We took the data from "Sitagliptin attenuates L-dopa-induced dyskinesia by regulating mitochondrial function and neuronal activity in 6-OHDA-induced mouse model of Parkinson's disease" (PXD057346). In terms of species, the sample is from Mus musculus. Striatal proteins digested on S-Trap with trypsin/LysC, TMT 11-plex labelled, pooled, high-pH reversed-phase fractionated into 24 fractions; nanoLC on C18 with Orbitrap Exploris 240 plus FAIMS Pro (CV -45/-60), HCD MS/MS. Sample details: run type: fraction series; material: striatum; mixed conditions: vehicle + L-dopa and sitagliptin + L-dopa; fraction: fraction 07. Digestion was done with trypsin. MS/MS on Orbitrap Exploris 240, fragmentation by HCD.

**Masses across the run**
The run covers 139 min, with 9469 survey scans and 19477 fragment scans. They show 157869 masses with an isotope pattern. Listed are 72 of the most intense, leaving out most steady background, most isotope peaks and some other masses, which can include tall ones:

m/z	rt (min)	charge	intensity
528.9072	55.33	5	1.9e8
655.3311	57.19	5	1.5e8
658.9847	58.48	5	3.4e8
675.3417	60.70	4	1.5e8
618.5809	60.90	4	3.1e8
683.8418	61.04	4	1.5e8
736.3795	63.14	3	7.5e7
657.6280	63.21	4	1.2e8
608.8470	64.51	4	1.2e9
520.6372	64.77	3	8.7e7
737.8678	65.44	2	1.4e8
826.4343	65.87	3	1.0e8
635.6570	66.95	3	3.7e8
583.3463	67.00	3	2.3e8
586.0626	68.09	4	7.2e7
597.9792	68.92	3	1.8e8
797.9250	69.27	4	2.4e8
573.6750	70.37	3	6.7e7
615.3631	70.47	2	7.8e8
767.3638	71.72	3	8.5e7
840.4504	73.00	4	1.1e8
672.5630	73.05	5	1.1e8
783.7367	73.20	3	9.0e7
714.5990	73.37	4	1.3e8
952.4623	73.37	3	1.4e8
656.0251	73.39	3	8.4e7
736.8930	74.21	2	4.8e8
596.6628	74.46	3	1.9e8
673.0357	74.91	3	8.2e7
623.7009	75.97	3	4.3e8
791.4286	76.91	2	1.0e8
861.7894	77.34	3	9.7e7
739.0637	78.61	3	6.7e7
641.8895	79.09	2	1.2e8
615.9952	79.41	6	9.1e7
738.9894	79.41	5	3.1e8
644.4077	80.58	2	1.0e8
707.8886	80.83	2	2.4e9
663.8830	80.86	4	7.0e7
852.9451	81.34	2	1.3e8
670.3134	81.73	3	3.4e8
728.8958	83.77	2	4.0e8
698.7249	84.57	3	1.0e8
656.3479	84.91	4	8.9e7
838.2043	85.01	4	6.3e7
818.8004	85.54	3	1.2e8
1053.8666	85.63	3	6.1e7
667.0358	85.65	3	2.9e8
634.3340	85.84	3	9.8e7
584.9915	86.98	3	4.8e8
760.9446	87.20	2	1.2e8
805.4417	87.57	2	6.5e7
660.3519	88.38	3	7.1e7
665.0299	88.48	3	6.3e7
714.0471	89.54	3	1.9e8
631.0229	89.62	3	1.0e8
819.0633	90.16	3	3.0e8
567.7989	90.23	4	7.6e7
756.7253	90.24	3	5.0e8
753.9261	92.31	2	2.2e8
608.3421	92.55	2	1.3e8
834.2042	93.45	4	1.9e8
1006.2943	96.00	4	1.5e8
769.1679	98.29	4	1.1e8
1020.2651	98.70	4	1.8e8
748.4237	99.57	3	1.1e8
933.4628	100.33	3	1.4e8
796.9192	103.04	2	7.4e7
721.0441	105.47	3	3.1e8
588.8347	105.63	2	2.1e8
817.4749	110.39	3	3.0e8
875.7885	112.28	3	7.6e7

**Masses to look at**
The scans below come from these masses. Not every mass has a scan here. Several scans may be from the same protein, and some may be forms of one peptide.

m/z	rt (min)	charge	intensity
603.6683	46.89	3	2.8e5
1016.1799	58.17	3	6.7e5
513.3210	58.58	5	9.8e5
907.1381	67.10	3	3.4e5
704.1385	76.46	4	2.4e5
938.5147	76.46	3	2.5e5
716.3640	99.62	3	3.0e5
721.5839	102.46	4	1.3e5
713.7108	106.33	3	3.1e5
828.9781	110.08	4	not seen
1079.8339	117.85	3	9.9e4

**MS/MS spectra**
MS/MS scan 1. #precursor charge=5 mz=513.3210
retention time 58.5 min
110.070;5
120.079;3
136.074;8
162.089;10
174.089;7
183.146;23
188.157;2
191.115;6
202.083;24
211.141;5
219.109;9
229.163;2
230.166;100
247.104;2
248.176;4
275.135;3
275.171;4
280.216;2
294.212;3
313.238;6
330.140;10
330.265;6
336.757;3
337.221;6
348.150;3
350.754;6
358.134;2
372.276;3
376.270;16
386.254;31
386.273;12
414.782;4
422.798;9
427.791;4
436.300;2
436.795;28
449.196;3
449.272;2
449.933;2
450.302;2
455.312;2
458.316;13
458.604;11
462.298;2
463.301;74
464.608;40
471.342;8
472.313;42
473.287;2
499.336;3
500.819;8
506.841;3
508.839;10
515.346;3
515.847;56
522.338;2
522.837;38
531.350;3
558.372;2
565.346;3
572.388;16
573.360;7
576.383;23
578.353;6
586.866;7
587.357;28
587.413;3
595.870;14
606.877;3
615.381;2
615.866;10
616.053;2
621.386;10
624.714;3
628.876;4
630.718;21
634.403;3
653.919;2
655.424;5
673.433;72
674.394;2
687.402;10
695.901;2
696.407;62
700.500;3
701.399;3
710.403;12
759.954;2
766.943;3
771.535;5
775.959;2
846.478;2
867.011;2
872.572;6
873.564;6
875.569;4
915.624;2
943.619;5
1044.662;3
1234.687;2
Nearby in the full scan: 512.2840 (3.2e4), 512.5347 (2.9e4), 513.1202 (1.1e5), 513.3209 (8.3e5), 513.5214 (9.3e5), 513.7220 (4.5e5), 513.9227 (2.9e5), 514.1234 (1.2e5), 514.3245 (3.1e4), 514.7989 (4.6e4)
Ion assignments: y1+ +K[TMT6plex] 376.270, y2+ +S 463.301, y3+ +I 576.383, y4+ +P 673.433, y4++ 337.221, y5++ +K[TMT6plex] 515.847, y6++ +I 572.388, y7++ +Y 653.919, y9++ +ET[Dehydrated] 759.954, b1+ +[TMT6plex]-K[TMT6plex] 587.413, b1++ 294.212, b2+ +L 700.500, b2++ 350.754, b3+ +A 771.535, b3++ 386.273, b4++ +T 436.795, b5+ +A 943.619, b5++ 472.313, b6+ +T 1044.662, b6++ 522.837, b7++ +E 587.357, b8++ +T[Dehydrated] 628.876, b9++ +Y 710.403, b10++ +I 766.943, b11+++ +K[TMT6plex] 630.718, y3-H2O+ 558.372, y4-H2O+ 655.424, y5-H2O++ 506.841, b4-H2O++ 427.791, b7-H2O++ 578.353, b9-H2O++ 701.399, a5+ 915.624, internal PI-CO 183.146, internal PI 211.141, internal T[Dehydrated]Y-CO 219.109, internal T[Dehydrated]Y 247.104, internal K[TMT6plex]P 455.312, internal IK[TMT6plex] 471.342, internal YIK[TMT6plex] 634.403, imm(Y) 136.074, cleaved tag 230.166
Peptide: [TMT6plex]-K[TMT6plex]LATATET[Dehydrated]YIK[TMT6plex]PISK[TMT6plex]
Probability correct: 75%
Alternative assignments: [TMT6plex]-K[TMT6plex]LATATE[Dehydrated]TYIK[TMT6plex]PISK[TMT6plex] (15%)
The peaks do not settle the modification site.
Protein: Unconventional myosin-Va (Myo5a, Q99104)

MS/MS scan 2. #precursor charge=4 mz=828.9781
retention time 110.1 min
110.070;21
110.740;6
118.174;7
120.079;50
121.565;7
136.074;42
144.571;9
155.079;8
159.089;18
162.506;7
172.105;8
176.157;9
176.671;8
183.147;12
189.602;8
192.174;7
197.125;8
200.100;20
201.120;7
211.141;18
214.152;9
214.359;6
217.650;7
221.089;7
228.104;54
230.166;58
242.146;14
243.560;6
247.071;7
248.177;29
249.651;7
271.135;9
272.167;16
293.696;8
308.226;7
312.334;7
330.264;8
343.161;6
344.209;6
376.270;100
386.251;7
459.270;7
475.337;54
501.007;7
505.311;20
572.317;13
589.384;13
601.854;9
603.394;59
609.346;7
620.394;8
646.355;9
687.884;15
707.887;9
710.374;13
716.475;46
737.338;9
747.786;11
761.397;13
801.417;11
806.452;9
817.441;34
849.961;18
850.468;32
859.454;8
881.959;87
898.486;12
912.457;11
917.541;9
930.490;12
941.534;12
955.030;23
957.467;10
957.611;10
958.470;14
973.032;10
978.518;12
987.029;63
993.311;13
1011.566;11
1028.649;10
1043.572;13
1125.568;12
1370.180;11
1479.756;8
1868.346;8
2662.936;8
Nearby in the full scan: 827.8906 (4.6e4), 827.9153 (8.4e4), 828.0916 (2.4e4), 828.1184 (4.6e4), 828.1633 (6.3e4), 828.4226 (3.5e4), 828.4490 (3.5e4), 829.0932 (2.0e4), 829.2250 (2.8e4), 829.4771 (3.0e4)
Ion assignments: y1+ +K[TMT6plex] 376.270, y2+ +V 475.337, y3+ +Q 603.394, y4+ +L 716.475, y6+ +QL 957.611, y7+ +A 1028.649, b1+ +[TMT6plex]-N 344.209, b9++ 710.374, b11++ +TL 817.441, b12++ +E 881.959, b13++ +P 930.490, b14++ +L 987.029, b15++ +I 1043.572, b14-NH3++ 978.518, internal QAA 271.135, cleaved tag 230.166
Peptide: [TMT6plex]-NLM[Oxidation]NSGAK[TMT6plex]ETLEPLIQAAQLLQVK[TMT6plex]
Probability correct: 99%
Protein: Unconventional myosin-Va (Myo5a, Q99104)

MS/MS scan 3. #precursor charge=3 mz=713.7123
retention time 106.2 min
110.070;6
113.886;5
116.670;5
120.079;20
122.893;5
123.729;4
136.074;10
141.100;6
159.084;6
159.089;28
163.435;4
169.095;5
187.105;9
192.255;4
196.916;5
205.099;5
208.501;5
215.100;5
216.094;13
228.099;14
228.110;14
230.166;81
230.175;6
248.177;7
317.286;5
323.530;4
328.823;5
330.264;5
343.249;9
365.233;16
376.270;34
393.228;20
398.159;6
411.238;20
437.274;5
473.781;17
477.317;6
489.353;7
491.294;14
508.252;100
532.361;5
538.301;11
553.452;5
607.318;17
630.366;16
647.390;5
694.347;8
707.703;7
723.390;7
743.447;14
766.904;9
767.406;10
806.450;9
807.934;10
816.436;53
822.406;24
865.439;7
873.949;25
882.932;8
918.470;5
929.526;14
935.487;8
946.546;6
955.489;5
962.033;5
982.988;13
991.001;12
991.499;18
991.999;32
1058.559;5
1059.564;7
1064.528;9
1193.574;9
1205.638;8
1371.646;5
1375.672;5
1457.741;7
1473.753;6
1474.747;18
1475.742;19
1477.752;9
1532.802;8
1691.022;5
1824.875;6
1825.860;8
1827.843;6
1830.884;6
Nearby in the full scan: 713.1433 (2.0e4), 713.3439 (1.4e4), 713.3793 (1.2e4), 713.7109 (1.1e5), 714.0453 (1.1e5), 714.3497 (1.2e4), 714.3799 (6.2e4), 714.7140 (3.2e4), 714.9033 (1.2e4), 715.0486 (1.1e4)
Ion assignments: y1+ +K[TMT6plex] 376.270, y2+ +D 491.294, y3+ +R 647.390, y5+ +WL 946.546, y5++ 473.781, y6++ +E 538.301, y9++ +QLE 723.390, y10+ +S 1532.802, y10++ 766.904, y11++ +V 816.436, y12++ +N[Deamidated] 873.949, b1+ +[TMT6plex]-Y 393.228, b2+ +N[Deamidated] 508.252, b3+ +V 607.318, b4+ +S 694.347, b5+ +Q 822.406, b6+ +L 935.487, b7+ +E 1064.528, b8+ +E 1193.574, y3-NH3+ 630.366, y4-NH3+ 743.447, y5-NH3+ 929.526, y6-NH3+ 1058.559, y12-NH3++ 865.439, b6-NH3+ 918.470, a1+ 365.233, p-H2O+++ 707.703, internal VS-H2O 169.095, internal VS 187.105, internal N[Deamidated]V 215.100, internal SQ 216.094, imm(Y) 136.074, imm(W) 159.089, cleaved tag 230.166, y10++ 13C 767.406
Peptide: [TMT6plex]-YN[Deamidated]VSQLEEWLRDK[TMT6plex]
Probability correct: 99%
Protein: Unconventional myosin-Va (Myo5a, Q99104)

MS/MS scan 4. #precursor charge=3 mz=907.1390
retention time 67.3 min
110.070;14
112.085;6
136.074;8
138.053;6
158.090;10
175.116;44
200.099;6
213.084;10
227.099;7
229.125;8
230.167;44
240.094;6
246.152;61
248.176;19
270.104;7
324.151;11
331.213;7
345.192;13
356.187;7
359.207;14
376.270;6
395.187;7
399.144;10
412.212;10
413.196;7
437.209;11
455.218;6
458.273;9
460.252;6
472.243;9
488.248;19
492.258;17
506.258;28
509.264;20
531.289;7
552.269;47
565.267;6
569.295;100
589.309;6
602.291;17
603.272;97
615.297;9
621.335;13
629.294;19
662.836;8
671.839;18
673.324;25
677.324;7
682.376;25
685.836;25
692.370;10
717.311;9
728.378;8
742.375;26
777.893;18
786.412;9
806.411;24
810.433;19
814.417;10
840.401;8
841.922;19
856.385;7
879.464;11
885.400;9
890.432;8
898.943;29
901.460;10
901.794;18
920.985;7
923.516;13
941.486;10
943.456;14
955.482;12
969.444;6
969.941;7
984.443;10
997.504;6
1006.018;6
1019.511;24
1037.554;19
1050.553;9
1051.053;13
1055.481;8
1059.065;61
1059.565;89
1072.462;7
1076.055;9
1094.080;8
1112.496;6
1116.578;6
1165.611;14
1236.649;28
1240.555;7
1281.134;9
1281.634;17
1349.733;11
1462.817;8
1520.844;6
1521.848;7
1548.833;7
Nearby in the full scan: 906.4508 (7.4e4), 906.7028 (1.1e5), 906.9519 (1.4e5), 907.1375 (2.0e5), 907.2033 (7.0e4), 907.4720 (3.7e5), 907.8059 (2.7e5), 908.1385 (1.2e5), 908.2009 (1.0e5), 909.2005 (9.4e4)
Ion assignments: y1+ +R 175.116, y2+ +A 246.152, y4+ +PE 472.243, y5+ +P 569.295, y6+ +L 682.376, y7+ +Q 810.433, y8+ +L 923.516, y9+ +N 1037.554, y10+ +Q 1165.611, y11+ +A 1236.649, y12+ +L 1349.733, y13+ +L 1462.817, y18++ 1059.065, y19++ +N[Deamidated] 1116.578, b1+ +[TMT6plex]-E 359.207, b2+ +E 488.248, b3+ +N[Deamidated] 603.272, b4+ +N 717.311, b5++ +R 437.209, b7++ +QQ 565.267, b8++ +Q 629.294, b9++ +L 685.836, b10++ +L 742.375, b11++ +A 777.893, b12++ +Q 841.922, b13++ +N 898.943, b14++ +L 955.482, b15++ +Q 1019.511, b16++ +L 1076.055, y1-NH3+ 158.090, y2-NH3+ 229.125, y4-NH3+ 455.218, y5-NH3+ 552.269, y18-NH3++ 1050.553, b5-NH3+ 856.385, b6-NH3+ 984.443, b7-NH3+ 1112.496, b8-NH3+ 1240.555, b9-NH3++ 677.324, b13-NH3++ 890.432, a1+ 331.213, a2+ 460.252, p-NH3+++ 901.460, internal AQ 200.099, internal PE 227.099, internal PPE 324.151, internal QNL 356.187, internal PPEA 395.187, imm(R-NH3) 112.085, cleaved tag 230.167, p-NH3+++ 13C 901.794, y18-NH3++ 13C 1051.053, y18++ 13C 1059.565
Peptide: [TMT6plex]-EEN[Deamidated]NRQQQLLAQNLQLPPEAR
Probability correct: 99%
Protein: Unconventional myosin-Va (Myo5a, Q99104)

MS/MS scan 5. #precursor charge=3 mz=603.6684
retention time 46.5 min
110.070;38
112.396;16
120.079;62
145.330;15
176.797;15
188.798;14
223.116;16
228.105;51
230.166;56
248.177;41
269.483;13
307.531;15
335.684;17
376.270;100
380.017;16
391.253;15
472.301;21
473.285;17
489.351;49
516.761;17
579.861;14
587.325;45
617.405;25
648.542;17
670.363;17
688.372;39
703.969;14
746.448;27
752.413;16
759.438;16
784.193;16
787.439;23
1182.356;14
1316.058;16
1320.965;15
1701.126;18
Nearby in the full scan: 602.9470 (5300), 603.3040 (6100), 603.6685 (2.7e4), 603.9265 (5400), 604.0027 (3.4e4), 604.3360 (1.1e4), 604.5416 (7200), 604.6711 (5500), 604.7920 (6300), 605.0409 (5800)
Ion assignments: y1+ +K[TMT6plex] 376.270, y2+ +I 489.351, y3+ +Q 617.405, y4+ +E 746.448, b2+ +NK[TMT6plex] 472.301, b3+ +D 587.325, b4+ +T 688.372, b5+ +V 787.439, b4-H2O+ 670.363, b4-H2O++ 335.684, internal K[TMT6plex]D 473.285, imm(F) 120.079, cleaved tag 230.166
Peptide: NK[TMT6plex]DTVFEEQIK[TMT6plex]
Probability correct: 99%
Protein: Unconventional myosin-Va (Myo5a, Q99104)

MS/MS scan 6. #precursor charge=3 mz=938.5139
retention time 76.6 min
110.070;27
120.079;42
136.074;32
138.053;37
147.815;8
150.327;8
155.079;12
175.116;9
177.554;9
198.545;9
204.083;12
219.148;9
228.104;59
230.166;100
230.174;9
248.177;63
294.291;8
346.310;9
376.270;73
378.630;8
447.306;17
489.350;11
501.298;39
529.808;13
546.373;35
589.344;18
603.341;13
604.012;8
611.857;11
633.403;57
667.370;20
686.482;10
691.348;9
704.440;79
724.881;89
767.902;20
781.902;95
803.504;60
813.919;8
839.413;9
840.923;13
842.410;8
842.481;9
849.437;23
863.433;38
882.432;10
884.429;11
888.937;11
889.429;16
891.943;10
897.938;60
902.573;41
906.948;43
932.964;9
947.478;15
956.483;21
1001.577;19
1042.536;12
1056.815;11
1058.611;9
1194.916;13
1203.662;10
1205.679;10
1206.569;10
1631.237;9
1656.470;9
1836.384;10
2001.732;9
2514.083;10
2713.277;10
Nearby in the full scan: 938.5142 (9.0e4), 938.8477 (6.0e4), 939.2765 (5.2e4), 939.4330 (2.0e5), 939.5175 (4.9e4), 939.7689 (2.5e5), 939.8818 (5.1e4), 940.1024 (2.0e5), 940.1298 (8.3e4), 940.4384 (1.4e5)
Ion assignments: y1+ +K[TMT6plex] 376.270, y2+ +L 489.350, y3+ +G 546.373, y4+ +S 633.403, y5+ +A 704.440, y6+ +V 803.504, y7+ +V 902.573, b2+ +[TMT6plex]-VK[TMT6plex] 686.482, b5++ +AEN[Deamidated] 501.298, b6+ +G 1058.611, b6++ 529.808, b7+ +F 1205.679, b7++ 603.341, b8++ +Q 667.370, b9++ +D 724.881, b10++ +N 781.902, b11++ +Y 863.433, b12++ +S 906.948, b13++ +V 956.483, b12-H2O++ 897.938, b13-H2O++ 947.478, imm(F) 120.079, imm(Y) 136.074, cleaved tag 230.166
Peptide: [TMT6plex]-VK[TMT6plex]AEN[Deamidated]GFQDNYSVVVASGLK[TMT6plex]
Probability correct: 95%
Protein: Dual E2 ubiquitin-conjugating enzyme/E3 ubiquitin-protein ligase BIRC6 (Birc6, O88738)

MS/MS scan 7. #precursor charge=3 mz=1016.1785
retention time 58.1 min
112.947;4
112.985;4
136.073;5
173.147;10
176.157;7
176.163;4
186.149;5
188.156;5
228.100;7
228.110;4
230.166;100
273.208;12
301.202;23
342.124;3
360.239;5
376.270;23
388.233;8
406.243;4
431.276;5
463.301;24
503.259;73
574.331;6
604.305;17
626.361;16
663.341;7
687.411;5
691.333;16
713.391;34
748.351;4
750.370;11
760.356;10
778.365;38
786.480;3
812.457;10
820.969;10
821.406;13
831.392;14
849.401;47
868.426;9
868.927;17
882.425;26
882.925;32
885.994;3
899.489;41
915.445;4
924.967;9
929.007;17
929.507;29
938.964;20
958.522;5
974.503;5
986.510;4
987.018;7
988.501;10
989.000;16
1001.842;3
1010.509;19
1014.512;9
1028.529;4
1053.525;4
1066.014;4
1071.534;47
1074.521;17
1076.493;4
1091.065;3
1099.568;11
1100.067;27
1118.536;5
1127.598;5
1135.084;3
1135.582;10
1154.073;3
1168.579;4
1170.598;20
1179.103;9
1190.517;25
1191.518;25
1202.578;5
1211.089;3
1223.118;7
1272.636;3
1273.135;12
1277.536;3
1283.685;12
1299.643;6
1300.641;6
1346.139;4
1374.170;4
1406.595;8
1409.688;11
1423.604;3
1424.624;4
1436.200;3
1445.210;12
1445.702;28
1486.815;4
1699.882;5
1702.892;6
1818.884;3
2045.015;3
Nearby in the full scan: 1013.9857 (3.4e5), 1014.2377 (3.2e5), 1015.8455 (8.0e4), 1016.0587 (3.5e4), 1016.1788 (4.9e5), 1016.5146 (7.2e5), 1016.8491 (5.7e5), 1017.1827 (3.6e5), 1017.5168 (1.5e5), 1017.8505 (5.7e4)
Ion assignments: y1+ +K[TMT6plex] 376.270, y2+ +S 463.301, y3+ +Y 626.361, y4+ +S 713.391, y5+ +V 812.457, y6+ +S 899.489, y7+ +D 1014.512, y8+ +G 1071.534, y9+ +V 1170.598, y10+ +L 1283.685, y11++ +K[TMT6plex] 820.969, y13++ +SE 929.007, y14++ +D 986.510, y16++ +PE 1099.568, y17++ +A 1135.084, y20++ +TSS 1272.636, b1+ +[TMT6plex]-A 301.202, b2+ +S 388.233, b3+ +D 503.259, b4+ +T 604.305, b5+ +S 691.333, b6+ +S 778.365, b7+ +A 849.401, b10+ +PED 1190.517, b12+ +SE 1406.595, b13++ +K[TMT6plex] 882.425, b14++ +L 938.964, b15++ +V 988.501, b17++ +GD 1074.521, b20++ +SVS 1211.089, y8-H2O+ 1053.525, b6-H2O+ 760.356, b7-H2O+ 831.392, b17-NH3++ 1066.014, b20-NH3++ 1202.578, a1+ 273.208, a2+ 360.239, a5+ 663.341, a6+ 750.370, a7+ 821.406, p-NH3+++ 1010.509, internal PED 342.124, internal SEK[TMT6plex] 574.331, internal SEK[TMT6plex]L 687.411, internal PEDSEK[TMT6plex] 915.445, imm(Y) 136.073, cleaved tag 230.166, b13++ 13C 882.925, y13++ 13C 929.507, y14++ 13C 987.018, b15++ 13C 989.000, y16++ 13C 1100.067, b10+ 13C 1191.518
Peptide: [TMT6plex]-ASDTSSAPEDSEK[TMT6plex]LVGDSVSYSK[TMT6plex]
Probability correct: 99%
Protein: Sodium-dependent phosphate transporter 2 (Slc20a2, Q80UP8)

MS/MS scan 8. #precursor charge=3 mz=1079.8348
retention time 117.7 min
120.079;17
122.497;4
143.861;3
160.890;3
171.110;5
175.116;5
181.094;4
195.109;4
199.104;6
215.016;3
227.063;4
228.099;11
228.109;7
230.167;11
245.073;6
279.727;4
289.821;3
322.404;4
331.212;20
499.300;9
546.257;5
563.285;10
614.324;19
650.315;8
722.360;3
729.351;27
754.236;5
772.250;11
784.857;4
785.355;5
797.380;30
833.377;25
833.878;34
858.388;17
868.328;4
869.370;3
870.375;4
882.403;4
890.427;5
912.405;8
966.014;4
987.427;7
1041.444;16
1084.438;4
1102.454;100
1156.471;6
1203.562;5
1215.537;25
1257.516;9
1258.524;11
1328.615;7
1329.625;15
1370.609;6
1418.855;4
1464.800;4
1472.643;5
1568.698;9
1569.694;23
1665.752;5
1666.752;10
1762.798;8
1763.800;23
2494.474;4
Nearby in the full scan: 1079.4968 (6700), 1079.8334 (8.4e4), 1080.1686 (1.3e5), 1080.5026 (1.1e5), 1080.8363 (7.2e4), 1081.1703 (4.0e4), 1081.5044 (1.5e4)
Ion assignments: y1+ +R 175.116, y5+ 563.285, y6+ +S 650.315, y7+ +F 797.380, y8+ +D 912.405, y9+ +E 1041.444, y10+ +D 1156.471, y11+ +T 1257.516, y12+ +L 1370.609, y14+ +PT 1568.698, y14++ 784.857, y15+ +P 1665.752, y15++ 833.377, y16+ +P 1762.798, b1+ +[TMT6plex]-T 331.212, b3+ +PA 499.300, b4+ +D 614.324, b5+ +D 729.351, b6+ +E 858.388, b7+ +E 987.427, b8+ +D 1102.454, b9+ +I 1215.537, b10+ +L 1328.615, y5-NH3+ 546.257, b8-H2O+ 1084.438, internal PT-CO 171.110, internal PT-H2O 181.094, internal PP 195.109, internal PT 199.104, internal DE-H2O 227.063, internal DE 245.073, imm(F) 120.079, cleaved tag 230.167, y14++ 13C 785.355, y15++ 13C 833.878, y11+ 13C 1258.524, y15+ 13C 1666.752
Peptide: [TMT6plex]-TPADDEEDILFPPPTLTDEDFSPFGSR
Probability correct: 99%
Protein: WASH complex subunit 2 (Washc2, Q6PGL7)

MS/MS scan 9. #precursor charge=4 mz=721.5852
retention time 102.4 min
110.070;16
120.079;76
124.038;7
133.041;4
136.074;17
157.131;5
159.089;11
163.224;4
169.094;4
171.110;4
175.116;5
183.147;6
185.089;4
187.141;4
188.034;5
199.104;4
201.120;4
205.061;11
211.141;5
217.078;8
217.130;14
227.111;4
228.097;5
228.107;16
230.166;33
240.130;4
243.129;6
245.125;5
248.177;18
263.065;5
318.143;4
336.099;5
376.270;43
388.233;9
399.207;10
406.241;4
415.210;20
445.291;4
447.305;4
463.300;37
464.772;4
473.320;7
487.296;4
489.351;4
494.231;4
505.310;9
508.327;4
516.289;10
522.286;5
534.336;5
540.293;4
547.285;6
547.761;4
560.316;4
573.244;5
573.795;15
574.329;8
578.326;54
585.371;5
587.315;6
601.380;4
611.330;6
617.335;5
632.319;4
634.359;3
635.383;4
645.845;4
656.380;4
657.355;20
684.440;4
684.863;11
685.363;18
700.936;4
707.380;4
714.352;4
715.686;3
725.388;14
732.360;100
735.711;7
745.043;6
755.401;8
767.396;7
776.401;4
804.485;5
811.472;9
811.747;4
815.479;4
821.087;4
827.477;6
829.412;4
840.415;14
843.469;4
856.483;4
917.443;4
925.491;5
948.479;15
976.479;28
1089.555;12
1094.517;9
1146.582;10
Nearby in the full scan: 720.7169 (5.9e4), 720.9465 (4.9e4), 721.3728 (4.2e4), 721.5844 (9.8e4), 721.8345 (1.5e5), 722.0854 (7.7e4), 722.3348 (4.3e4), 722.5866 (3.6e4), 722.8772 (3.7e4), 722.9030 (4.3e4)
Ion assignments: y1+ +K[TMT6plex] 376.270, y2+ +S 463.300, y3+ +D 578.326, y4+ +F 725.388, y5+ +D 840.415, y6++ +M[Oxidation] 494.231, b2+ +[TMT6plex]-TG 388.233, b3+ +Q 516.289, b4+ +T 617.335, b5+ +D 732.360, b6+ +P 829.412, b7+ +F 976.479, b8+ +L 1089.555, b9+ +G 1146.582, y2-H2O+ 445.291, y3-H2O+ 560.316, y4-H2O+ 707.380, y9-CH4SO+ 1094.517, b5-H2O+ 714.352, a7+ 948.479, internal LG 171.110, internal GM[Oxidation] 205.061, internal TD 217.078, internal PF-CO 217.130, internal PF 245.125, internal M[Oxidation]D 263.065, internal GMM[Oxidation] 336.099, imm(F) 120.079, cleaved tag 230.166
Peptide: [TMT6plex]-TGQTDPFLGMM[Oxidation]MGLGGGM[Oxidation]DFDSK[TMT6plex]
Probability correct: 25%
Alternative assignments: [TMT6plex]-TGQTDPFLGM[Oxidation]MMGLGGGM[Oxidation]DFDSK[TMT6plex] (20%); [TMT6plex]-TGQTDPFLGMMM[Oxidation]GLGGGM[Oxidation]DFDSK[TMT6plex] (20%); [TMT6plex]-TGQTDPFLGMM[Oxidation]M[Oxidation]GLGGGMDFDSK[TMT6plex] (10%)
The peaks do not settle the modification site.
Protein: NAD-dependent protein deacetylase sirtuin-2 (Sirt2, Q8VDQ8), if the peptide is right

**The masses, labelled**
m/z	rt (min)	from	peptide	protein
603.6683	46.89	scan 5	NK[TMT6plex]DTVFEEQIK[TMT6plex]	Myo5a
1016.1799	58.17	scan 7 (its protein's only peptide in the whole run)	[TMT6plex]-ASDTSSAPEDSEK[TMT6plex]LVGDSVSYSK[TMT6plex]	Slc20a2 (rests on one peptide)
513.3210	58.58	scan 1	[TMT6plex]-K[TMT6plex]LATATET[Dehydrated]YIK[TMT6plex]PISK[TMT6plex] (site uncertain)	Myo5a
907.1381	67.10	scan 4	[TMT6plex]-EEN[Deamidated]NRQQQLLAQNLQLPPEAR	Myo5a
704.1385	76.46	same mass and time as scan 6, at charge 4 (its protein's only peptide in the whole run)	[TMT6plex]-VK[TMT6plex]AEN[Deamidated]GFQDNYSVVVASGLK[TMT6plex]	Birc6 (rests on one peptide)
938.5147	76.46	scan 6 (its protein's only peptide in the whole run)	[TMT6plex]-VK[TMT6plex]AEN[Deamidated]GFQDNYSVVVASGLK[TMT6plex]	Birc6 (rests on one peptide)
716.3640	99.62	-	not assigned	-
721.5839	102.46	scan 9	[TMT6plex]-TGQTDPFLGMM[Oxidation]MGLGGGM[Oxidation]DFDSK[TMT6plex] (only a guess)	Sirt2, if the peptide is right
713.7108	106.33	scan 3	[TMT6plex]-YN[Deamidated]VSQLEEWLRDK[TMT6plex]	Myo5a
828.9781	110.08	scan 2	[TMT6plex]-NLM[Oxidation]NSGAK[TMT6plex]ETLEPLIQAAQLLQVK[TMT6plex]	Myo5a
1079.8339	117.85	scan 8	[TMT6plex]-TPADDEEDILFPPPTLTDEDFSPFGSR	Washc2

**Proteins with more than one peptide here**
- Scans 1, 2, 3, 4 and 5: 5 peptides of Unconventional myosin-Va (Myo5a, Q99104). These scans cover residues 379-393, 568-578, 1349-1369 and 1719-1755 of its 1853 residues.